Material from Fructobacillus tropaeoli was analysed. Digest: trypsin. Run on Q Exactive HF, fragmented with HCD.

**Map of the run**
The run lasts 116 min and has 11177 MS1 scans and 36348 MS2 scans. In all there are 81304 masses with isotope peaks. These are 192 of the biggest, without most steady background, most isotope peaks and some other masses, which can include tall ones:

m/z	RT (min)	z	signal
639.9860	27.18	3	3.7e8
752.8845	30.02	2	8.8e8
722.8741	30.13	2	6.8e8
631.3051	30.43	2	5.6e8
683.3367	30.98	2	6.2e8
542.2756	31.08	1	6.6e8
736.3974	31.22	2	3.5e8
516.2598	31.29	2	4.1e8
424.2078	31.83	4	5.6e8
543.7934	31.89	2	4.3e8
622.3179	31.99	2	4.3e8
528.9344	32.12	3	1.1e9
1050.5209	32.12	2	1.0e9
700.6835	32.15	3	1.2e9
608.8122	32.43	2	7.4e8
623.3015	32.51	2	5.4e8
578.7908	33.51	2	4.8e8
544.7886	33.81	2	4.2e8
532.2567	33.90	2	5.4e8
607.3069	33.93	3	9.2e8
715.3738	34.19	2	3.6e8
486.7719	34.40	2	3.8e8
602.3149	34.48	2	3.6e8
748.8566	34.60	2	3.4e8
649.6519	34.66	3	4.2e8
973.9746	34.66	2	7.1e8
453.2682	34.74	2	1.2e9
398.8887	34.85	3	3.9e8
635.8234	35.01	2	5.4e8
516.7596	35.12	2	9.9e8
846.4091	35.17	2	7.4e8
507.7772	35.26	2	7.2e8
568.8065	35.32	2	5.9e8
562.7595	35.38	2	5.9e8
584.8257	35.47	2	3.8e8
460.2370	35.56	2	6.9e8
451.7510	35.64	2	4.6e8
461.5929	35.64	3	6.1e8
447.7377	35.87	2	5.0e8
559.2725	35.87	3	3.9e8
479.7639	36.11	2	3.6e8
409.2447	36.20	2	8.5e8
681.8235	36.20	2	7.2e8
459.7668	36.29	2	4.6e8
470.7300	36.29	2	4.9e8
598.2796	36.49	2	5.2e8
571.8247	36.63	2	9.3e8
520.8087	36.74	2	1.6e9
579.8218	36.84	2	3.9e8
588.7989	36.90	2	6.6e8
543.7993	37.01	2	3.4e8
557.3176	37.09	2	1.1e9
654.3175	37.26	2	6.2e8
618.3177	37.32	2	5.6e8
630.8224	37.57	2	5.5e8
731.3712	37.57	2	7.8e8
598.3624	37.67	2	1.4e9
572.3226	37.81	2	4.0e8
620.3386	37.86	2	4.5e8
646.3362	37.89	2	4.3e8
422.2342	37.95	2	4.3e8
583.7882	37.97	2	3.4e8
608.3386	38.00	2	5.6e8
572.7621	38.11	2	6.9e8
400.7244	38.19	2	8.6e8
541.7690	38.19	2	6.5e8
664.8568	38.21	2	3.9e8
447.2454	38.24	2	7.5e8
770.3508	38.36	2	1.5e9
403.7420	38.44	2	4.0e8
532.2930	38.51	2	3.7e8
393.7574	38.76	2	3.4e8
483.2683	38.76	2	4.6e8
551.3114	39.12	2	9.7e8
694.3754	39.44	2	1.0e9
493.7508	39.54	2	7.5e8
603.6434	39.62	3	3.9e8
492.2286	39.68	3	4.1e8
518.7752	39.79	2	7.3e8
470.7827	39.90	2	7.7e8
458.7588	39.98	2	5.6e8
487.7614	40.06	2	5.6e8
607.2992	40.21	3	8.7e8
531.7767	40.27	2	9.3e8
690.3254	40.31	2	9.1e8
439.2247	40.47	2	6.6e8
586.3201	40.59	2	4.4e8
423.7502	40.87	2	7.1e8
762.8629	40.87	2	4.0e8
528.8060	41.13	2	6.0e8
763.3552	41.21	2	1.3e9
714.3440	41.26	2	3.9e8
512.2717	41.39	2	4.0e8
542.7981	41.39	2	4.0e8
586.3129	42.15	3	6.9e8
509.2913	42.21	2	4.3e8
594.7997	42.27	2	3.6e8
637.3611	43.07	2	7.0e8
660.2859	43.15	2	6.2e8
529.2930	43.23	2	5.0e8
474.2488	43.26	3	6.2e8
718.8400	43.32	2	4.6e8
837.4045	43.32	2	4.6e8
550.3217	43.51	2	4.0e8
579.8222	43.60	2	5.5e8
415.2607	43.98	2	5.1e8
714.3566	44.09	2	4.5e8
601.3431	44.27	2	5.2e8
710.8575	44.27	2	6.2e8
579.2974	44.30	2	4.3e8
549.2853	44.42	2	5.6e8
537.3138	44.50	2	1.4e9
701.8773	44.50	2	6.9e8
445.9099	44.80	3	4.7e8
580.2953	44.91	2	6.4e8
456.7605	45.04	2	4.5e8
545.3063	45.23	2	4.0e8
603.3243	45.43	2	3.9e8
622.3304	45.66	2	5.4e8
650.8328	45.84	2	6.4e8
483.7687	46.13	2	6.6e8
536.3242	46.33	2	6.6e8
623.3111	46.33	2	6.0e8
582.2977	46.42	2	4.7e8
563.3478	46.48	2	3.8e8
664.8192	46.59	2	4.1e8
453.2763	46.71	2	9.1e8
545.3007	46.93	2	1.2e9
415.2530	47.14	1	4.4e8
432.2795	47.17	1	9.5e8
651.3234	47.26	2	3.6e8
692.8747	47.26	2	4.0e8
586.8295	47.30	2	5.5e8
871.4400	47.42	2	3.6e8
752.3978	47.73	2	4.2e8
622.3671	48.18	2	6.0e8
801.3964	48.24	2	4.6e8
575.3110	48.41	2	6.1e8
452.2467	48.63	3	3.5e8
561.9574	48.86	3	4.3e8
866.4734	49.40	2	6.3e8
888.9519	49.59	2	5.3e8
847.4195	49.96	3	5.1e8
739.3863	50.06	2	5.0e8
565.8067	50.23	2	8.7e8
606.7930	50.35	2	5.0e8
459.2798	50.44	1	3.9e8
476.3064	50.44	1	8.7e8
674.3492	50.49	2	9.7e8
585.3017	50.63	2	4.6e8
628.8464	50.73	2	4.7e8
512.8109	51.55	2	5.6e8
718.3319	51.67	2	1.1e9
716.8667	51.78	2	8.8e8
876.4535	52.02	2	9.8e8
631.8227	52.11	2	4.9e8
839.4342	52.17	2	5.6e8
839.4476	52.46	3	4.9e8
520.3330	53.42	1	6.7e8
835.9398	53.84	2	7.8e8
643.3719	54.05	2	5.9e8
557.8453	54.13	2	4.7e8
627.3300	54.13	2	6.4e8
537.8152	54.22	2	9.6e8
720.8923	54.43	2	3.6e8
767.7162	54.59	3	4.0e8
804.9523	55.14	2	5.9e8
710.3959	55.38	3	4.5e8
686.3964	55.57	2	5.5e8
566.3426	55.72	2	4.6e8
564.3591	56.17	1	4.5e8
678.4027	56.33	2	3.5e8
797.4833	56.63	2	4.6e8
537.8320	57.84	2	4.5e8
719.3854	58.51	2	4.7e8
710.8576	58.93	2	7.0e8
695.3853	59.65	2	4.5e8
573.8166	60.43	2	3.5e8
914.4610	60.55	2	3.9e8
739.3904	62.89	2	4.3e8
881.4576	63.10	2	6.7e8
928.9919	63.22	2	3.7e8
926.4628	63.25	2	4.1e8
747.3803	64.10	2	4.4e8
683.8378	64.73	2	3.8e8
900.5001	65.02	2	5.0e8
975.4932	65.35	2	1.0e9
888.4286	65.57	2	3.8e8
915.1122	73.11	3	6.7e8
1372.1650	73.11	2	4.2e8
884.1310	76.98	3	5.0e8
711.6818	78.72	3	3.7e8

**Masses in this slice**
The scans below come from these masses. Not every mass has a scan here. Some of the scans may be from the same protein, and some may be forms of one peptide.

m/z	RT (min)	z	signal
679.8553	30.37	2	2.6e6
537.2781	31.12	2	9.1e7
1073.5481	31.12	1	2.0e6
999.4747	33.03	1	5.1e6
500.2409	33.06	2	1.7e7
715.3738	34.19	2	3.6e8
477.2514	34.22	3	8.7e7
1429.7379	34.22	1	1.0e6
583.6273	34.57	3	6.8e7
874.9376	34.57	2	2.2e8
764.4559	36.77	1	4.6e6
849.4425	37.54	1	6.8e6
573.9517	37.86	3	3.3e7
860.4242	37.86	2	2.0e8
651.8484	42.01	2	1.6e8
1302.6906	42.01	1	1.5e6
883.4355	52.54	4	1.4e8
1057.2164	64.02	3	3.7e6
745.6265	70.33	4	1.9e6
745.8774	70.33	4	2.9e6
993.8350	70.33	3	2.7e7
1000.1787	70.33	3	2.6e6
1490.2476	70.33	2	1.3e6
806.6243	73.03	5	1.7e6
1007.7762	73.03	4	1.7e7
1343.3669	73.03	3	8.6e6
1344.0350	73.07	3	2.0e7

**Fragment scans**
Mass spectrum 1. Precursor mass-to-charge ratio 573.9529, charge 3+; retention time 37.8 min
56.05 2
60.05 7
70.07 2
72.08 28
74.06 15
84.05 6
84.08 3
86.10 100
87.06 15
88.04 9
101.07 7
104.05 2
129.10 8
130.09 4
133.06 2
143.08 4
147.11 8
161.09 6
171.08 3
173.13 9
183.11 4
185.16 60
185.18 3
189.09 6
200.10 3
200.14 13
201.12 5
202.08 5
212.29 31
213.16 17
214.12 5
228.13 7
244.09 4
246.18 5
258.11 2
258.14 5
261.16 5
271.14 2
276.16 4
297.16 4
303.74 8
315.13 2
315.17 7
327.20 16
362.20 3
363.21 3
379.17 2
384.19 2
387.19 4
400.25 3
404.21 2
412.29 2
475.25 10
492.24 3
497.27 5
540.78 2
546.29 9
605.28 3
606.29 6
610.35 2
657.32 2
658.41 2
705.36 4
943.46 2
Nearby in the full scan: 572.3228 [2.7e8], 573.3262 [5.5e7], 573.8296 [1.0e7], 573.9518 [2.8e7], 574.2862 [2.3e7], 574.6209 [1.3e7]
Fragment annotation: 147.11 -> y_1 +K; 74.06 -> y_1²⁺; 276.16 -> y_2 +E; 404.21 -> y_3 +Q; 475.25 -> y_4 +A; 546.29 -> y_5 +A; 201.12 -> b_2 +LS; 315.17 -> b_3 +N; 129.10 -> y_1-H2O; 130.09 -> y_1-NH3; 258.14 -> y_2-H2O; 387.19 -> y_3-NH3; 657.32 -> y_6-NH3; 183.11 -> b_2-H2O; 297.16 -> b_3-H2O; 497.27 -> b_5-H2O; 173.13 -> a_2; 271.14 -> internal QAA; 315.13 -> internal DQA; 60.05 -> Imm-S; 84.05 -> Imm-E-H2O; 84.08 -> Imm-K-NH3; 86.10 -> Imm-L/I; 87.06 -> Imm-N; 88.04 -> Imm-D; 101.07 -> Imm-Q
Peptide: LSNLSLSTDDQAAQEK
Confidence in the match: 0.90
Source protein: Exopolysaccharide export protein/domain GumC/Wzc1 (GumC) (R53137_KAKDMLNK_00104, A0ABN9YNG7)

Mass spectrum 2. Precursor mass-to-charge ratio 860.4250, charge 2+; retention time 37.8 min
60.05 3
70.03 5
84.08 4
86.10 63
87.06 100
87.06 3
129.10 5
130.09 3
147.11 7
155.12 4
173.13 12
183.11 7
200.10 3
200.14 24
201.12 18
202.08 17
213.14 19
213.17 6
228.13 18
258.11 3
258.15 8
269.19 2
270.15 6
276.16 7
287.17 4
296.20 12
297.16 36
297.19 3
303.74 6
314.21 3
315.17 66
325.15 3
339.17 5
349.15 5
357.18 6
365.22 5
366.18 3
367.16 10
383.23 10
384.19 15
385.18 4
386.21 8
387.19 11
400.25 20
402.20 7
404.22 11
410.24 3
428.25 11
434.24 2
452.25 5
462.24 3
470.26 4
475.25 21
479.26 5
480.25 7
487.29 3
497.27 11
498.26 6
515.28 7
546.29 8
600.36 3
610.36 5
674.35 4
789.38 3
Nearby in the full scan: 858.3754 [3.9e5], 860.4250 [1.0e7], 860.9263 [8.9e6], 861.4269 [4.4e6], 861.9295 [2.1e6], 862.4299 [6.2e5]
Same neutral mass as scan 1, at another charge and at about the same time. Recurring here: scan 1's b_2, b_3, y_1, y_2, y_3, y_4 and y_5.
Fragment annotation: 147.11 -> y_1 +K; 276.16 -> y_2 +E; 404.22 -> y_3 +Q; 475.25 -> y_4 +A; 546.29 -> y_5 +A; 674.35 -> y_6 +Q; 789.38 -> y_7 +D; 201.12 -> b_2 +LS; 315.17 -> b_3 +N; 428.25 -> b_4 +L; 515.28 -> b_5 +S; 129.10 -> y_1-H2O; 130.09 -> y_1-NH3; 258.15 -> y_2-H2O; 386.21 -> y_3-H2O; 387.19 -> y_3-NH3; 183.11 -> b_2-H2O; 297.16 -> b_3-H2O; 410.24 -> b_4-H2O; 497.27 -> b_5-H2O; 498.26 -> b_5-NH3; 610.36 -> b_6-H2O; 173.13 -> a_2; 287.17 -> a_3; 400.25 -> a_4; 487.29 -> a_5; 200.10 -> internal QA; 200.14 -> internal NL-CO; 202.08 -> internal SN; 228.13 -> internal NL; 296.20 -> internal LSL-H2O; 314.21 -> internal LSL; 402.20 -> internal SNLS; 60.05 -> Imm-S; 84.08 -> Imm-K-NH3; 86.10 -> Imm-L/I; 87.06 -> Imm-N
Peptide: LSNLSLSTDDQAAQEK
Confidence in the match: 0.99
Source protein: Exopolysaccharide export protein/domain GumC/Wzc1 (GumC) (R53137_KAKDMLNK_00104, A0ABN9YNG7)

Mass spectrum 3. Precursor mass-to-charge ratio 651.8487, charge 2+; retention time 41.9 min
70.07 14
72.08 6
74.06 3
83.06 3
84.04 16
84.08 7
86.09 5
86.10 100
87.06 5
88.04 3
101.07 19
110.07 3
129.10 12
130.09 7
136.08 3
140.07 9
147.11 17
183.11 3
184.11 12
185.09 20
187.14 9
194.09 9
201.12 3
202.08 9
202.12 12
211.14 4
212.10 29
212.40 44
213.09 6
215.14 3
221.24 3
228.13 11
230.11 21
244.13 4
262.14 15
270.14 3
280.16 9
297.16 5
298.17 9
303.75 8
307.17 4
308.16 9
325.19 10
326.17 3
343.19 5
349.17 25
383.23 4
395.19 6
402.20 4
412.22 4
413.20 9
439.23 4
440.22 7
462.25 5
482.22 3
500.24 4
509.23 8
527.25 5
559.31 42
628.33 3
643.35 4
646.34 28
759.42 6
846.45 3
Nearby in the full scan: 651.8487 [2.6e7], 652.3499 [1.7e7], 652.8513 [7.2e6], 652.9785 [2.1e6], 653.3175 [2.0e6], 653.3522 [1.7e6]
Fragment annotation: 147.11 -> y_1 +K; 262.14 -> y_2 +D; 349.17 -> y_3 +S; 462.25 -> y_4 +L; 559.31 -> y_5 +P; 646.34 -> y_6 +S; 759.42 -> y_7 +L; 846.45 -> y_8 +S; 230.11 -> b_2 +QT; 343.19 -> b_3 +I; 129.10 -> y_1-H2O; 130.09 -> y_1-NH3; 244.13 -> y_2-H2O; 628.33 -> y_6-H2O; 212.10 -> b_2-H2O; 213.09 -> b_2-NH3; 325.19 -> b_3-H2O; 326.17 -> b_3-NH3; 439.23 -> b_4-H2O; 440.22 -> b_4-NH3; 527.25 -> b_5-NH3; 101.07 -> a_1; 202.12 -> a_2; 183.11 -> internal SL-H2O; 185.09 -> internal SP; 187.14 -> internal TI-CO; 201.12 -> internal SL; 202.08 -> internal NS; 211.14 -> internal PL; 215.14 -> internal TI; 228.13 -> internal IN; 280.16 -> internal LSP-H2O; 298.17 -> internal LSP; 402.20 -> internal NSLS; 413.20 -> internal PLSD; 70.07 -> Imm-P; 74.06 -> Imm-T; 84.04 -> Imm-Q-NH3; 84.08 -> Imm-K-NH3; 86.10 -> Imm-L/I; 87.06 -> Imm-N; 88.04 -> Imm-D
Peptide: QTINSLSPLSDK
Confidence in the match: 0.99
Source protein: Exopolysaccharide export protein/domain GumC/Wzc1 (GumC) (R53137_KAKDMLNK_00104, A0ABN9YNG7)

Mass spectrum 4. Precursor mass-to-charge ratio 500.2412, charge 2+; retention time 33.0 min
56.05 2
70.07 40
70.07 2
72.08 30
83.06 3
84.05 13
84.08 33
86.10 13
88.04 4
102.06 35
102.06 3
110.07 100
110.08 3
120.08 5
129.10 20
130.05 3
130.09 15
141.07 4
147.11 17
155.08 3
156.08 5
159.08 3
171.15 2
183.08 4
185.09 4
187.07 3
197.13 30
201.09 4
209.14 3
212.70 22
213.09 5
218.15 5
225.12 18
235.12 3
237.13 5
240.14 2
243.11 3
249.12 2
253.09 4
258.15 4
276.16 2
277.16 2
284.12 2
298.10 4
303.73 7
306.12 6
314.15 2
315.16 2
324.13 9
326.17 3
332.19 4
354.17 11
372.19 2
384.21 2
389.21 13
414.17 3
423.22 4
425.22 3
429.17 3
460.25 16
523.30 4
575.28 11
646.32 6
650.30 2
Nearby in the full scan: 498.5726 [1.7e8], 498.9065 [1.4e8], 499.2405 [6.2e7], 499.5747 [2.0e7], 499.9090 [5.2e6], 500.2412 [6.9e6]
Fragment annotation: 147.11 -> y_1 +K; 218.15 -> y_2 +A; 332.19 -> y_3 +N; 389.21 -> y_4 +G; 460.25 -> y_5 +A; 575.28 -> y_6 +D; 646.32 -> y_7 +A; 225.12 -> b_2 +(-17.03)-QL; 354.17 -> b_3 +E; 129.10 -> y_1-H2O; 130.09 -> y_1-NH3; 315.16 -> y_3-NH3; 372.19 -> y_4-NH3; 84.05 -> a_1; 197.13 -> a_2; 326.17 -> a_3; 243.11 -> internal AGN; 314.15 -> internal AGNA; 84.08 -> Imm-K-NH3; 86.10 -> Imm-L/I; 88.04 -> Imm-D; 102.06 -> Imm-E
Peptide: (-17.03)-QLEADAGNAK
Confidence in the match: 0.99
Source protein: Exopolysaccharide export protein/domain GumC/Wzc1 (GumC) (R53137_KAKDMLNK_00104, A0ABN9YNG7)

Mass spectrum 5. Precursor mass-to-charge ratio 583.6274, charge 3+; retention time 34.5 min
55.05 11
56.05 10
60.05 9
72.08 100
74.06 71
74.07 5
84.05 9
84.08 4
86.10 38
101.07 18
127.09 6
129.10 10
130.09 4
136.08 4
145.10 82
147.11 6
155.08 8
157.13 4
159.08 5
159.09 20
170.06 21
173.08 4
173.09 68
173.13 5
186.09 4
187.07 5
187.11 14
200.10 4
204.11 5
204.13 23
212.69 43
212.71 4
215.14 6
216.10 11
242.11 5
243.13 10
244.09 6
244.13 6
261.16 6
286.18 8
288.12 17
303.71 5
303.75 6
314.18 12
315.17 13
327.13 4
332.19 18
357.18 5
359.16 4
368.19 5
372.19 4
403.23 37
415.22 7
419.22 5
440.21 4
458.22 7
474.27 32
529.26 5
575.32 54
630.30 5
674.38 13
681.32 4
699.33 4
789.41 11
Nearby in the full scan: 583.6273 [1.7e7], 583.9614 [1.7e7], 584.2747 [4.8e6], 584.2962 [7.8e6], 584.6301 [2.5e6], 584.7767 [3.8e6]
Fragment annotation: 147.11 -> y_1 +K; 74.06 -> y_1²⁺; 204.13 -> y_2 +G; 332.19 -> y_3 +Q; 403.23 -> y_4 +A; 474.27 -> y_5 +A; 575.32 -> y_6 +T; 674.38 -> y_7 +V; 789.41 -> y_8 +D; 173.09 -> b_2 +TA; 286.18 -> b_3 +L; 415.22 -> b_4 +E; 529.26 -> b_5 +N; 129.10 -> y_1-H2O; 130.09 -> y_1-NH3; 187.11 -> y_2-NH3; 314.18 -> y_3-H2O; 315.17 -> y_3-NH3; 155.08 -> b_2-H2O; 699.33 -> b_7-H2O; 145.10 -> a_2; 159.08 -> internal SA; 186.09 -> internal QG; 187.07 -> internal AD; 200.10 -> internal AQ; 215.14 -> internal LE-CO; 216.10 -> internal NT; 243.13 -> internal LE; 244.09 -> internal EN; 244.13 -> internal ATA; 288.12 -> internal TAD; 357.18 -> internal LEN; 359.16 -> internal ATAD; 372.19 -> internal TAAQ; 458.22 -> internal LENT; 60.05 -> Imm-S; 72.08 -> Imm-V; 84.05 -> Imm-E-H2O; 84.08 -> Imm-K-NH3; 86.10 -> Imm-L/I; 101.07 -> Imm-Q
Peptide: TALENTSATADVTAAQGK
Confidence in the match: 0.99
Source protein: Exopolysaccharide export protein/domain GumC/Wzc1 (GumC) (R53137_KAKDMLNK_00104, A0ABN9YNG7)

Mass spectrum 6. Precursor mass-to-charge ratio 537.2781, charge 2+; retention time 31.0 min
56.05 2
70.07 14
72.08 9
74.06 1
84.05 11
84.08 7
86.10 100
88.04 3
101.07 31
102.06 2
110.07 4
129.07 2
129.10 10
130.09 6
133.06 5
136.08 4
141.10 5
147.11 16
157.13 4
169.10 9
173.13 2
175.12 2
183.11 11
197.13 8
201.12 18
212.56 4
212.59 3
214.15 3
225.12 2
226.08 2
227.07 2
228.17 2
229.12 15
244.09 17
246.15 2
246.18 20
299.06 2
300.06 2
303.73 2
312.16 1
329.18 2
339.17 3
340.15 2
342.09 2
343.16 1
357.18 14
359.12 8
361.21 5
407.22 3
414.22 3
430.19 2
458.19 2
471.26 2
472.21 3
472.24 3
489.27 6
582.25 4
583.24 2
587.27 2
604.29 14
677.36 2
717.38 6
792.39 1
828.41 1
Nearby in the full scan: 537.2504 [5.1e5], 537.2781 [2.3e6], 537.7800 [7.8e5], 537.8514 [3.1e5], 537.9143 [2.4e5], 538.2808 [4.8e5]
Fragment annotation: 147.11 -> y_1 +K; 246.18 -> y_2 +V; 361.21 -> y_3 +D; 489.27 -> y_4 +Q; 604.29 -> y_5 +D; 717.38 -> y_6 +I; 229.12 -> b_2 +LD; 357.18 -> b_3 +Q; 129.10 -> y_1-H2O; 130.09 -> y_1-NH3; 228.17 -> y_2-H2O; 471.26 -> y_4-H2O; 472.24 -> y_4-NH3; 587.27 -> y_5-NH3; 828.41 -> y_7-NH3; 414.22 -> y_7-H2O²⁺; 339.17 -> b_3-H2O; 340.15 -> b_3-NH3; 201.12 -> a_2; 329.18 -> a_3; 244.09 -> internal DQ; 343.16 -> internal QDV; 359.12 -> internal DQD; 458.19 -> internal DQDV; 72.08 -> Imm-V; 84.05 -> Imm-Q-NH3; 84.08 -> Imm-K-NH3; 86.10 -> Imm-L/I; 88.04 -> Imm-D; 101.07 -> Imm-Q
Peptide: LDQIDQDVK
Confidence in the match: 0.99
Source protein: Exopolysaccharide export protein/domain GumC/Wzc1 (GumC) (R53137_KAKDMLNK_00104, A0ABN9YNG7)

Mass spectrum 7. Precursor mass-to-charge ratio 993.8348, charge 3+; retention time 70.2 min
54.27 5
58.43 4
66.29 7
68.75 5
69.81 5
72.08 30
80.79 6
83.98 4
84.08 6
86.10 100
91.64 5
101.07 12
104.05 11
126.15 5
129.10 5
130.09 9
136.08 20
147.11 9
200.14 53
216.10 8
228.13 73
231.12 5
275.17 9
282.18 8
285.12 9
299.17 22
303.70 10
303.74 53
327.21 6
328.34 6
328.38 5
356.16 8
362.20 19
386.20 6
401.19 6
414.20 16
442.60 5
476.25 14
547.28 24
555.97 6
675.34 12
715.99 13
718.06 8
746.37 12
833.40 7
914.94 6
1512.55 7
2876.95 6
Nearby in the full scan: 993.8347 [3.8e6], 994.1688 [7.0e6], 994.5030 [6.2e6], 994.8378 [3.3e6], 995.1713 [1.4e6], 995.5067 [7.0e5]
Fragment annotation: 147.11 -> y_1 +K; 275.17 -> y_2 +Q; 362.20 -> y_3 +S; 476.25 -> y_4 +N; 547.28 -> y_5 +A; 675.34 -> y_6 +Q; 746.37 -> y_7 +A; 833.40 -> y_8 +S; 228.13 -> b_2 +NL; 299.17 -> b_3 +A; 414.20 -> b_4 +D; 129.10 -> y_1-H2O; 130.09 -> y_1-NH3; 200.14 -> a_2; 386.20 -> a_4; 216.10 -> internal SQ; 72.08 -> Imm-V; 84.08 -> Imm-K-NH3; 86.10 -> Imm-L/I; 101.07 -> Imm-Q; 104.05 -> Imm-M; 136.08 -> Imm-Y
Peptide: NLADMQNALYSGASAINLVSLSAQANSQK
Confidence in the match: 0.90
Source protein: Exopolysaccharide export protein/domain GumC/Wzc1 (GumC) (R53137_KAKDMLNK_00104, A0ABN9YNG7)

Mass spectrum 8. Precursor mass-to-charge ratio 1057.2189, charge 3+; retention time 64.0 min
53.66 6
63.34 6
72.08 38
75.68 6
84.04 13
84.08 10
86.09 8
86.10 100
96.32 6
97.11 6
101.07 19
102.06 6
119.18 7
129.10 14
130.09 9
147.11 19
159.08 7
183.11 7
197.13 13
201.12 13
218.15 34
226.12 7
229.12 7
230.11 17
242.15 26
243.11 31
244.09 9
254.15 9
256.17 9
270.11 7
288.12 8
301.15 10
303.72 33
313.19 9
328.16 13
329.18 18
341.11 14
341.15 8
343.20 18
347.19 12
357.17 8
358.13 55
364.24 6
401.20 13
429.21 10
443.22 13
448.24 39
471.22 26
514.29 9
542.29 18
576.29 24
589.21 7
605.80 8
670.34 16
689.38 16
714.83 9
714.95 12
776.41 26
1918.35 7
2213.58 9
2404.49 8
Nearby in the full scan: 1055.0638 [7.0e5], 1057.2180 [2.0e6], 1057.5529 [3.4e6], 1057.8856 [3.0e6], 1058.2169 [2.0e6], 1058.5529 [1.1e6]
Fragment annotation: 147.11 -> y_1 +K; 218.15 -> y_2 +A; 347.19 -> y_3 +E; 448.24 -> y_4 +T; 576.29 -> y_5 +Q; 689.38 -> y_6 +L; 776.41 -> y_7 +S; 242.15 -> b_3 +AAV; 343.20 -> b_4 +T; 542.29 -> b_6 +QA; 670.34 -> b_7 +Q; 129.10 -> y_1-H2O; 130.09 -> y_1-NH3; 201.12 -> y_2-NH3; 329.18 -> y_3-H2O; 159.08 -> internal TG; 229.12 -> internal DI; 230.11 -> internal TQ; 243.11 -> internal NQ; 244.09 -> internal QD; 270.11 -> internal SAE-H2O; 288.12 -> internal SAE; 301.15 -> internal TQA; 328.16 -> internal QAQ; 357.17 -> internal QDI; 358.13 -> internal NQD; 401.20 -> internal LSAE; 429.21 -> internal TQAQ; 471.22 -> internal INQD; 72.08 -> Imm-V; 84.04 -> Imm-E-H2O; 84.08 -> Imm-K-NH3; 86.10 -> Imm-L/I; 101.07 -> Imm-Q; 102.06 -> Imm-E
Peptide: AAVTQAQQTGAQAINQDILSAEIASLQTEAK
Confidence in the match: 0.90
Source protein: Exopolysaccharide export protein/domain GumC/Wzc1 (GumC) (R53137_KAKDMLNK_00104, A0ABN9YNG7)

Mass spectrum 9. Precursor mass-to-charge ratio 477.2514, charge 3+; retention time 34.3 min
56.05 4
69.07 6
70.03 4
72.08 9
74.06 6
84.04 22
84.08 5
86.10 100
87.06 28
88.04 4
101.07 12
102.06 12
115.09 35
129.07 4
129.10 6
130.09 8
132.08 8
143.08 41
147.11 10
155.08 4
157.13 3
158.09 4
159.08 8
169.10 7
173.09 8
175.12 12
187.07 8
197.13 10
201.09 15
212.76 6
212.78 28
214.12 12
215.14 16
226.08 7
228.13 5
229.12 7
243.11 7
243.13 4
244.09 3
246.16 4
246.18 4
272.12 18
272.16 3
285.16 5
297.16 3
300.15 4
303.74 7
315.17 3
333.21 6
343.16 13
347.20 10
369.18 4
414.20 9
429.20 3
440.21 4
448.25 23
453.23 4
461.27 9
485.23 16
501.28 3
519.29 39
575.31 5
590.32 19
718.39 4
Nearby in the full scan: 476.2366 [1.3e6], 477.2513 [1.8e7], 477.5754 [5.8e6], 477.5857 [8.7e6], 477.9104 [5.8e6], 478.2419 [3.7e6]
Fragment annotation: 175.12 -> y_1 +R; 246.16 -> y_2 +A; 347.20 -> y_3 +T; 448.25 -> y_4 +T; 519.29 -> y_5 +A; 590.32 -> y_6 +A; 718.39 -> y_7 +Q; 143.08 -> b_2 +AA; 214.12 -> b_3 +A; 343.16 -> b_4 +E; 414.20 -> b_5 +A; 485.23 -> b_6 +A; 158.09 -> y_1-NH3; 501.28 -> y_5-H2O; 115.09 -> a_2; 315.17 -> a_4; 155.08 -> internal AT-H2O; 173.09 -> internal AT; 201.09 -> internal AE; 228.13 -> internal IN; 243.11 -> internal NQ; 272.12 -> internal AAE; 74.06 -> Imm-T; 84.04 -> Imm-E-H2O; 86.10 -> Imm-L/I; 87.06 -> Imm-N; 101.07 -> Imm-Q; 102.06 -> Imm-E
Peptide: AAAEAAINQAATTAR
Confidence in the match: 0.99
Source protein: Exopolysaccharide export protein/domain GumC/Wzc1 (GumC) (R53137_KAKDMLNK_00104, A0ABN9YNG7)

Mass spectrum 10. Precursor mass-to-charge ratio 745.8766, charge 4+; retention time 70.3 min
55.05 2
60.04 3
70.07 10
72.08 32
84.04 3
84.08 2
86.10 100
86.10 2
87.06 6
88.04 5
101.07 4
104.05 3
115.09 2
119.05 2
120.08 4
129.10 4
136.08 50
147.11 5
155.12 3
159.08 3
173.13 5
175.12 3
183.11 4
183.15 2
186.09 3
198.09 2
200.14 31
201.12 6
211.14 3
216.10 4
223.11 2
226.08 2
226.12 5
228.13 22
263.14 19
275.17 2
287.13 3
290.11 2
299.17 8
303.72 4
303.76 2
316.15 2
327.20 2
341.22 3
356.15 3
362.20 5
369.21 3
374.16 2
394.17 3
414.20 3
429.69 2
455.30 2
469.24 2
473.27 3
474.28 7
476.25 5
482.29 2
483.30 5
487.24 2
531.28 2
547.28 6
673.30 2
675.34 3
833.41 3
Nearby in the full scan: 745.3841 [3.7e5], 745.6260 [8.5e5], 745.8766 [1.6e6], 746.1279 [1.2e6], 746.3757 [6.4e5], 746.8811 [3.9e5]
Fragment annotation: 147.11 -> y_1 +K; 275.17 -> y_2 +Q; 362.20 -> y_3 +S; 476.25 -> y_4 +N; 547.28 -> y_5 +A; 675.34 -> y_6 +Q; 833.41 -> y_8 +SA; 228.13 -> b_2 +NL; 299.17 -> b_3 +A; 414.20 -> b_4 +D; 673.30 -> b_6 +MQ; 129.10 -> y_1-H2O; 87.06 -> a_1; 200.14 -> a_2; 159.08 -> internal AS; 173.13 -> internal SL-CO; 183.11 -> internal SL-H2O; 186.09 -> internal NA; 198.09 -> internal SQ-H2O; 201.12 -> internal SL; 216.10 -> internal SQ; 287.13 -> internal SAQ; 327.20 -> internal NLV; 341.22 -> internal INL; 60.04 -> Imm-S; 72.08 -> Imm-V; 84.04 -> Imm-Q-NH3; 84.08 -> Imm-K-NH3; 86.10 -> Imm-L/I; 88.04 -> Imm-D; 101.07 -> Imm-Q; 104.05 -> Imm-M; 136.08 -> Imm-Y
Peptide: NLADMQNALYSGASAINLVSLSAQANSQK at M+1
Confidence in the match: 0.85
Source protein: Exopolysaccharide export protein/domain GumC/Wzc1 (GumC) (R53137_KAKDMLNK_00104, A0ABN9YNG7)

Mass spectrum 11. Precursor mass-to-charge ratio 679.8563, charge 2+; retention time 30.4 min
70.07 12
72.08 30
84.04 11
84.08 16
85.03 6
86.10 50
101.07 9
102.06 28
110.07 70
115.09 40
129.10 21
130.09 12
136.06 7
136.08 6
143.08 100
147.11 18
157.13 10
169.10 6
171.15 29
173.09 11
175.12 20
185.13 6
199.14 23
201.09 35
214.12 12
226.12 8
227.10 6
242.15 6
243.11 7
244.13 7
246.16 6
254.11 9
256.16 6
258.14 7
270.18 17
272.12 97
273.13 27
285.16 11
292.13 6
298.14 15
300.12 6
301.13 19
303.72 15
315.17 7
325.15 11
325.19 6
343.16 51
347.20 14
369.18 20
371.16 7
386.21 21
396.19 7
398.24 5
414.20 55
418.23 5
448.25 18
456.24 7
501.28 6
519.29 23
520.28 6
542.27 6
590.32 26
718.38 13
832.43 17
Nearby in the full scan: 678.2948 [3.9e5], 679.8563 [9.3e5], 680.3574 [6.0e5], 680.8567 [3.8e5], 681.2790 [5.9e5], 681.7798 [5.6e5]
Compared with scan 9, the neutral mass is about 71.03 Da lighter. Recurring here: scan 9's b_2, y_1, y_2, y_3, y_4, y_5, y_6 and y_7. Moved by the same mass: that scan's b_4 to 272.12 (b_3 here), b_5 to 343.16 (b_4 here), b_6 to 414.20 (b_5 here).
Fragment annotation: 175.12 -> y_1 +R; 246.16 -> y_2 +A; 347.20 -> y_3 +T; 448.25 -> y_4 +T; 519.29 -> y_5 +A; 590.32 -> y_6 +A; 718.38 -> y_7 +Q; 832.43 -> y_8 +N; 143.08 -> b_2 +AA; 272.12 -> b_3 +E; 343.16 -> b_4 +A; 414.20 -> b_5 +A; 501.28 -> y_5-H2O; 254.11 -> b_3-H2O; 325.15 -> b_4-H2O; 396.19 -> b_5-H2O; 115.09 -> a_2; 244.13 -> a_3; 315.17 -> a_4; 386.21 -> a_5; 157.13 -> internal AI-CO; 173.09 -> internal AT; 185.13 -> internal AI; 201.09 -> internal AE; 243.11 -> internal NQ; 256.16 -> internal AAI; 84.04 -> Imm-E-H2O; 86.10 -> Imm-L/I; 101.07 -> Imm-Q; 102.06 -> Imm-E
Peptide: AAEAAINQAATTAR
Confidence in the match: 0.99
Source protein: Exopolysaccharide export protein/domain GumC/Wzc1 (GumC) (R53137_KAKDMLNK_00104, A0ABN9YNG7)

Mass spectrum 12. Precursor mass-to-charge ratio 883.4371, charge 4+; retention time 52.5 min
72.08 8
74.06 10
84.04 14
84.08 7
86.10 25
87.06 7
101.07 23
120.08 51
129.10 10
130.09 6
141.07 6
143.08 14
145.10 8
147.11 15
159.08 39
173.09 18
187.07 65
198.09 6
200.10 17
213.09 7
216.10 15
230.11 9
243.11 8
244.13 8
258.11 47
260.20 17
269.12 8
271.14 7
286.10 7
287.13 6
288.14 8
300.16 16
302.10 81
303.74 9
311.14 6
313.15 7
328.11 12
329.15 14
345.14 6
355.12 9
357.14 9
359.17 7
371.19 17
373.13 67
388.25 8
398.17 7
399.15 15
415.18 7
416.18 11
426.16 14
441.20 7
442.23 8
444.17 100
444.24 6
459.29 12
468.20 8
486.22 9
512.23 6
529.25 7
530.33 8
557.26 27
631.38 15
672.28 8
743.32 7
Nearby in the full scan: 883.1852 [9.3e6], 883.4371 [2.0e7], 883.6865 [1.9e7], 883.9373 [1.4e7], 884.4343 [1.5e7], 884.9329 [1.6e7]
Fragment annotation: 147.11 -> y_1 +K; 74.06 -> y_1²⁺; 260.20 -> y_2 +L; 388.25 -> y_3 +Q; 459.29 -> y_4 +A; 530.33 -> y_5 +A; 631.38 -> y_6 +T; 187.07 -> b_2 +DA; 302.10 -> b_3 +D; 373.13 -> b_4 +A; 444.17 -> b_5 +A; 557.26 -> b_6 +L; 672.28 -> b_7 +D; 743.32 -> b_8 +A; 129.10 -> y_1-H2O; 130.09 -> y_1-NH3; 355.12 -> b_4-H2O; 426.16 -> b_5-H2O; 159.08 -> a_2; 345.14 -> a_4; 416.18 -> a_5; 143.08 -> internal AA; 145.10 -> internal AT-CO; 173.09 -> internal AT; 198.09 -> internal TN-H2O; 200.10 -> internal AQ; 216.10 -> internal TN; 230.11 -> internal AGT; 243.11 -> internal NQ; 244.13 -> internal AAT; 258.11 -> internal ADA; 269.12 -> internal ATN-H2O; 271.14 -> internal AAQ; 287.13 -> internal ATN; 300.16 -> internal ALD; 329.15 -> internal ADAA; 371.19 -> internal DAAL; 72.08 -> Imm-V; 84.04 -> Imm-Q-NH3; 84.08 -> Imm-K-NH3; 86.10 -> Imm-L/I; 87.06 -> Imm-N; 101.07 -> Imm-Q; 120.08 -> Imm-F
Peptide: DADAALDAATNNQGFTAAQSAGTTAITNHVTAAQLK at M+1
Confidence in the match: 0.85
Source protein: Exopolysaccharide export protein/domain GumC/Wzc1 (GumC) (R53137_KAKDMLNK_00104, A0ABN9YNG7)

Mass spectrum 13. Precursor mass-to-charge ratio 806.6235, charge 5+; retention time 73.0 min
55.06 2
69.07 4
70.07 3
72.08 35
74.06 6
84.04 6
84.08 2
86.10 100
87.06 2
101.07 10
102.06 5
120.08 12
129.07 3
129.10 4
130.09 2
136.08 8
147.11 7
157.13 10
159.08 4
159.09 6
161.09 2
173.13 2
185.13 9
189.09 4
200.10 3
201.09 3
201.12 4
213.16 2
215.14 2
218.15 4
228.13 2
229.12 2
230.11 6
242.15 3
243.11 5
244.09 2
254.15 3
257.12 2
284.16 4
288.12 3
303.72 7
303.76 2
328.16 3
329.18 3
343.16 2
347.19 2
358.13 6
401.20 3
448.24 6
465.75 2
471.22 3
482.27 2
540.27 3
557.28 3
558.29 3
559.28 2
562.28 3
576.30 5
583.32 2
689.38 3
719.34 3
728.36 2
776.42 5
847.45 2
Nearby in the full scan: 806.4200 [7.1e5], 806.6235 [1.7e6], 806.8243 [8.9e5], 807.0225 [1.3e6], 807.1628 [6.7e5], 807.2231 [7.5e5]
Fragment annotation: 147.11 -> y_1 +K; 74.06 -> y_1²⁺; 218.15 -> y_2 +A; 347.19 -> y_3 +E; 448.24 -> y_4 +T; 576.30 -> y_5 +Q; 689.38 -> y_6 +L; 776.42 -> y_7 +S; 847.45 -> y_8 +A; 189.09 -> b_2 +TS; 558.29 -> b_6; 129.10 -> y_1-H2O; 130.09 -> y_1-NH3; 201.12 -> y_2-NH3; 329.18 -> y_3-H2O; 559.28 -> y_5-NH3; 284.16 -> b_3-H2O; 728.36 -> b_8-H2O; 161.09 -> a_2; 129.07 -> internal GA; 157.13 -> internal LA-CO; 159.08 -> internal TG; 185.13 -> internal LA; 200.10 -> internal QA; 201.09 -> internal AE; 228.13 -> internal IN; 229.12 -> internal DI; 230.11 -> internal TQ; 242.15 -> internal LQ; 243.11 -> internal NQ; 244.09 -> internal QD; 257.12 -> internal QQ; 288.12 -> internal SAE; 328.16 -> internal QAQ; 358.13 -> internal NQD; 401.20 -> internal LSAE; 471.22 -> internal INQD; 72.08 -> Imm-V; 84.04 -> Imm-E-H2O; 84.08 -> Imm-K-NH3; 86.10 -> Imm-L/I; 87.06 -> Imm-N; 101.07 -> Imm-Q; 102.06 -> Imm-E
Peptide: TSINAATSLAAVTQAQQTGAQAINQDILSAEIASLQTEAK at M+1
Confidence in the match: 0.85
Source protein: Exopolysaccharide export protein/domain GumC/Wzc1 (GumC) (R53137_KAKDMLNK_00104, A0ABN9YNG7)

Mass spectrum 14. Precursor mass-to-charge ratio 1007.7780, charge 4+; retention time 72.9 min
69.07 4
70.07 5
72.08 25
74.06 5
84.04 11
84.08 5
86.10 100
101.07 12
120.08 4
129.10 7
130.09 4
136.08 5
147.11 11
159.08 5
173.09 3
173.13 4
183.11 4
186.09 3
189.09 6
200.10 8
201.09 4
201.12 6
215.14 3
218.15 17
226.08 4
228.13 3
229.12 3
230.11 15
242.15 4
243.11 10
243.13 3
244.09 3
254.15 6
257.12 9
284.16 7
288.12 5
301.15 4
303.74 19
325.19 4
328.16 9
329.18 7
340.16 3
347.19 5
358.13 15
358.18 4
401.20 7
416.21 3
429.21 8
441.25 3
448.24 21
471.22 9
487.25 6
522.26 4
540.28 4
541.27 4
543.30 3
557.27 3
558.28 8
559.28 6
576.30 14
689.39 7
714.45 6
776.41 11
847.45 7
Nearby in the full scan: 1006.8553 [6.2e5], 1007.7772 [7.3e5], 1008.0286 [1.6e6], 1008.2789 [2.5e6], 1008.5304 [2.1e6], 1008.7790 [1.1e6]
Against scan 8, the neutral mass is about 858.45 Da heavier. Recurring here: scan 8's y_1, y_2, y_3, y_4, y_5, y_6 and y_7.
Fragment annotation: 147.11 -> y_1 +K; 74.06 -> y_1²⁺; 218.15 -> y_2 +A; 347.19 -> y_3 +E; 448.24 -> y_4 +T; 576.30 -> y_5 +Q; 689.39 -> y_6 +L; 776.41 -> y_7 +S; 847.45 -> y_8 +A; 189.09 -> b_2 +TS; 416.21 -> b_4 +IN; 487.25 -> b_5 +A; 558.28 -> b_6 +A; 129.10 -> y_1-H2O; 130.09 -> y_1-NH3; 201.12 -> y_2-NH3; 329.18 -> y_3-H2O; 559.28 -> y_5-NH3; 284.16 -> b_3-H2O; 540.28 -> b_6-H2O; 541.27 -> b_6-NH3; 159.08 -> internal TG; 173.09 -> internal AT; 186.09 -> internal NA; 200.10 -> internal QA; 201.09 -> internal AE; 215.14 -> internal EI-CO; 228.13 -> internal IN; 229.12 -> internal DI; 230.11 -> internal TQ; 242.15 -> internal LQ; 243.11 -> internal NQ; 243.13 -> internal EI; 244.09 -> internal QD; 257.12 -> internal QQ; 288.12 -> internal SAE; 301.15 -> internal TQA; 328.16 -> internal QAQ; 358.13 -> internal NQD; 401.20 -> internal LSAE; 429.21 -> internal TQAQ; 471.22 -> internal INQD; 72.08 -> Imm-V; 84.04 -> Imm-E-H2O; 84.08 -> Imm-K-NH3; 86.10 -> Imm-L/I; 101.07 -> Imm-Q
Peptide: TSINAATSLAAVTQAQQTGAQAINQDILSAEIASLQTEAK
Confidence in the match: 0.90
Source protein: Exopolysaccharide export protein/domain GumC/Wzc1 (GumC) (R53137_KAKDMLNK_00104, A0ABN9YNG7)

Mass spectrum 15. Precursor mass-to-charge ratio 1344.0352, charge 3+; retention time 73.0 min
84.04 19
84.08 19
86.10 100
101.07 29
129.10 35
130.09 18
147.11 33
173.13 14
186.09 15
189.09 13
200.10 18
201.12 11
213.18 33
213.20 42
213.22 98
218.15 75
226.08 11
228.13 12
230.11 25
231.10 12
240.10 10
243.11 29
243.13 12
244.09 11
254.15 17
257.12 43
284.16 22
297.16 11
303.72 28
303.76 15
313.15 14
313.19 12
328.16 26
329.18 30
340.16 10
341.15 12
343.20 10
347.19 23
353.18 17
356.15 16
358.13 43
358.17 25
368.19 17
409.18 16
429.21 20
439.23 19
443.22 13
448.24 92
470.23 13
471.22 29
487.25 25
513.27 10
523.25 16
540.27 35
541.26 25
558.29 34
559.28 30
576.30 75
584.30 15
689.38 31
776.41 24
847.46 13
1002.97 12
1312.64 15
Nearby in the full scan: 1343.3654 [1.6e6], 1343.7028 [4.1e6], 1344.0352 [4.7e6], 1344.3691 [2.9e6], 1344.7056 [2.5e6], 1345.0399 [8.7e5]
Fragment annotation: 147.11 -> y_1 +K; 218.15 -> y_2 +A; 347.19 -> y_3 +E; 448.24 -> y_4 +T; 576.30 -> y_5 +Q; 689.38 -> y_6 +L; 776.41 -> y_7 +S; 847.46 -> y_8 +A; 189.09 -> b_2 +TS; 487.25 -> b_5 +INA; 558.29 -> b_6 +A; 129.10 -> y_1-H2O; 130.09 -> y_1-NH3; 201.12 -> y_2-NH3; 329.18 -> y_3-H2O; 559.28 -> y_5-NH3; 284.16 -> b_3-H2O; 470.23 -> b_5-NH3; 540.27 -> b_6-H2O; 541.26 -> b_6-NH3; 186.09 -> internal NA; 200.10 -> internal QA; 228.13 -> internal IN; 230.11 -> internal TQ; 231.10 -> internal TE; 243.11 -> internal NQ; 243.13 -> internal EI; 244.09 -> internal QD; 257.12 -> internal QQ; 313.19 -> internal QAI; 328.16 -> internal QAQ; 343.20 -> internal LQT; 429.21 -> internal TQAQ; 471.22 -> internal INQD; 84.04 -> Imm-E-H2O; 84.08 -> Imm-K-NH3; 86.10 -> Imm-L/I; 101.07 -> Imm-Q
Peptide: TSINAATSLAAVTQAQQTGAQAINQDILSAEIASLQTEAK at M+2
Confidence in the match: 0.85
Source protein: Exopolysaccharide export protein/domain GumC/Wzc1 (GumC) (R53137_KAKDMLNK_00104, A0ABN9YNG7)

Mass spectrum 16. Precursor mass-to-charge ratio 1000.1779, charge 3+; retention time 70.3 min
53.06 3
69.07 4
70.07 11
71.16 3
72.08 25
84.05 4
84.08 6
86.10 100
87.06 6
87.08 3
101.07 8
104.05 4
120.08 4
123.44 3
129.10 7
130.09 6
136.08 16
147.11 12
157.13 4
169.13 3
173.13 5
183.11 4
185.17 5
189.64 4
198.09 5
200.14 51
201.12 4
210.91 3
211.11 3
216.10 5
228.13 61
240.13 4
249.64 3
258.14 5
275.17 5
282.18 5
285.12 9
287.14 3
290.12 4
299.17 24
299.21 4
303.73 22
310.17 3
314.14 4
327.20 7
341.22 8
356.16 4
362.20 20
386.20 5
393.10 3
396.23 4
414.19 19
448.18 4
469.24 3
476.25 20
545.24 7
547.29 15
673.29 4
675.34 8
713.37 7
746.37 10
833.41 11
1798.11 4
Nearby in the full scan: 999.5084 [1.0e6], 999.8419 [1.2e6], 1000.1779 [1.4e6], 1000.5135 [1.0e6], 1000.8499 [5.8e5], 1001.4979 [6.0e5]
Fragment annotation: 147.11 -> y_1 +K; 275.17 -> y_2 +Q; 362.20 -> y_3 +S; 476.25 -> y_4 +N; 547.29 -> y_5 +A; 675.34 -> y_6 +Q; 746.37 -> y_7 +A; 833.41 -> y_8 +S; 228.13 -> b_2 +NL; 299.17 -> b_3 +A; 414.19 -> b_4 +D; 129.10 -> y_1-H2O; 130.09 -> y_1-NH3; 258.14 -> y_2-NH3; 211.11 -> b_2-NH3; 87.06 -> a_1; 200.14 -> a_2; 386.20 -> a_4; 173.13 -> internal SL-CO; 183.11 -> internal SL-H2O; 198.09 -> internal SQ-H2O; 201.12 -> internal SL; 216.10 -> internal SQ; 287.14 -> internal SAQ; 327.20 -> internal NLV; 341.22 -> internal INL; 72.08 -> Imm-V; 84.05 -> Imm-Q-NH3; 84.08 -> Imm-K-NH3; 86.10 -> Imm-L/I; 101.07 -> Imm-Q; 104.05 -> Imm-M; 136.08 -> Imm-Y
Peptide: NLADM(+15.99)QNALYSGASAINLVSLSAQANSQK at M+3
Confidence in the match: 0.75
Could also be: NLADM(+15.99)QNALYSGASAIN(+0.98)LVSLSAQANSQK at M+2, 0.05; NLADM(+15.99)QN(+0.98)ALYSGASAINLVSLSAQANSQK at M+2, 0.05
Source protein: Exopolysaccharide export protein/domain GumC/Wzc1 (GumC) (R53137_KAKDMLNK_00104, A0ABN9YNG7)

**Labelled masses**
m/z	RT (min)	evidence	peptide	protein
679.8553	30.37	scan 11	AAEAAINQAATTAR	Exopolysaccharide export protein/domain GumC/Wzc1 (GumC) (A0ABN9YNG7)
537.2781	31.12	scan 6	LDQIDQDVK	Exopolysaccharide export protein/domain GumC/Wzc1 (GumC) (A0ABN9YNG7)
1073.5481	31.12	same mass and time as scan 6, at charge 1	LDQIDQDVK	Exopolysaccharide export protein/domain GumC/Wzc1 (GumC) (A0ABN9YNG7)
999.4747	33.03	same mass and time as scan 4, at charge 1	(-17.03)-QLEADAGNAK	Exopolysaccharide export protein/domain GumC/Wzc1 (GumC) (A0ABN9YNG7)
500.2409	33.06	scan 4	(-17.03)-QLEADAGNAK	Exopolysaccharide export protein/domain GumC/Wzc1 (GumC) (A0ABN9YNG7)
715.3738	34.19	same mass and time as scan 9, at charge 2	AAAEAAINQAATTAR	Exopolysaccharide export protein/domain GumC/Wzc1 (GumC) (A0ABN9YNG7)
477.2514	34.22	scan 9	AAAEAAINQAATTAR	Exopolysaccharide export protein/domain GumC/Wzc1 (GumC) (A0ABN9YNG7)
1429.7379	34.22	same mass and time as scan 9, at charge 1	AAAEAAINQAATTAR	Exopolysaccharide export protein/domain GumC/Wzc1 (GumC) (A0ABN9YNG7)
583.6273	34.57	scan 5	TALENTSATADVTAAQGK	Exopolysaccharide export protein/domain GumC/Wzc1 (GumC) (A0ABN9YNG7)
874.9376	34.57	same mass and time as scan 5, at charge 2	TALENTSATADVTAAQGK	Exopolysaccharide export protein/domain GumC/Wzc1 (GumC) (A0ABN9YNG7)
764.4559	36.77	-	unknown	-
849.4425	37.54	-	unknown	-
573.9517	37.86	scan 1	LSNLSLSTDDQAAQEK	Exopolysaccharide export protein/domain GumC/Wzc1 (GumC) (A0ABN9YNG7)
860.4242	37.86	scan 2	LSNLSLSTDDQAAQEK	Exopolysaccharide export protein/domain GumC/Wzc1 (GumC) (A0ABN9YNG7)
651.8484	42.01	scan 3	QTINSLSPLSDK	Exopolysaccharide export protein/domain GumC/Wzc1 (GumC) (A0ABN9YNG7)
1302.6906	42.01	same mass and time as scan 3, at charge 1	QTINSLSPLSDK	Exopolysaccharide export protein/domain GumC/Wzc1 (GumC) (A0ABN9YNG7)
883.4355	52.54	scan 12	DADAALDAATNNQGFTAAQSAGTTAITNHVTAAQLK at M+1	Exopolysaccharide export protein/domain GumC/Wzc1 (GumC) (A0ABN9YNG7)
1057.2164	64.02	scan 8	AAVTQAQQTGAQAINQDILSAEIASLQTEAK	Exopolysaccharide export protein/domain GumC/Wzc1 (GumC) (A0ABN9YNG7)
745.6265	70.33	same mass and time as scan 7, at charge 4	NLADMQNALYSGASAINLVSLSAQANSQK	Exopolysaccharide export protein/domain GumC/Wzc1 (GumC) (A0ABN9YNG7)
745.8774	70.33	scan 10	NLADMQNALYSGASAINLVSLSAQANSQK at M+1	Exopolysaccharide export protein/domain GumC/Wzc1 (GumC) (A0ABN9YNG7)
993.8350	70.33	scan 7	NLADMQNALYSGASAINLVSLSAQANSQK	Exopolysaccharide export protein/domain GumC/Wzc1 (GumC) (A0ABN9YNG7)
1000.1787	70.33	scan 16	NLADM(+15.99)QNALYSGASAINLVSLSAQANSQK at M+3 (uncertain)	Exopolysaccharide export protein/domain GumC/Wzc1 (GumC) (A0ABN9YNG7)
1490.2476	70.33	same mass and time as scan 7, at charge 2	NLADMQNALYSGASAINLVSLSAQANSQK	Exopolysaccharide export protein/domain GumC/Wzc1 (GumC) (A0ABN9YNG7)
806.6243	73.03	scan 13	TSINAATSLAAVTQAQQTGAQAINQDILSAEIASLQTEAK at M+1	Exopolysaccharide export protein/domain GumC/Wzc1 (GumC) (A0ABN9YNG7)
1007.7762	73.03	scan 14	TSINAATSLAAVTQAQQTGAQAINQDILSAEIASLQTEAK	Exopolysaccharide export protein/domain GumC/Wzc1 (GumC) (A0ABN9YNG7)
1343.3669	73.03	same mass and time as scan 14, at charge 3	TSINAATSLAAVTQAQQTGAQAINQDILSAEIASLQTEAK	Exopolysaccharide export protein/domain GumC/Wzc1 (GumC) (A0ABN9YNG7)
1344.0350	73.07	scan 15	TSINAATSLAAVTQAQQTGAQAINQDILSAEIASLQTEAK at M+2	Exopolysaccharide export protein/domain GumC/Wzc1 (GumC) (A0ABN9YNG7)

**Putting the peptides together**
- Scans 1, 2, 3, 4, 5, 6, 7, 8, 9, 10, 11, 12, 13, 14, 15 and 16: 11 peptides of Exopolysaccharide export protein/domain GumC/Wzc1 (GumC) (R53137_KAKDMLNK_00104, A0ABN9YNG7). These scans cover residues 1819-1836, 1958-2023, 2071-2099, 2106-2132 and 2136-2180 of its 5165 residues.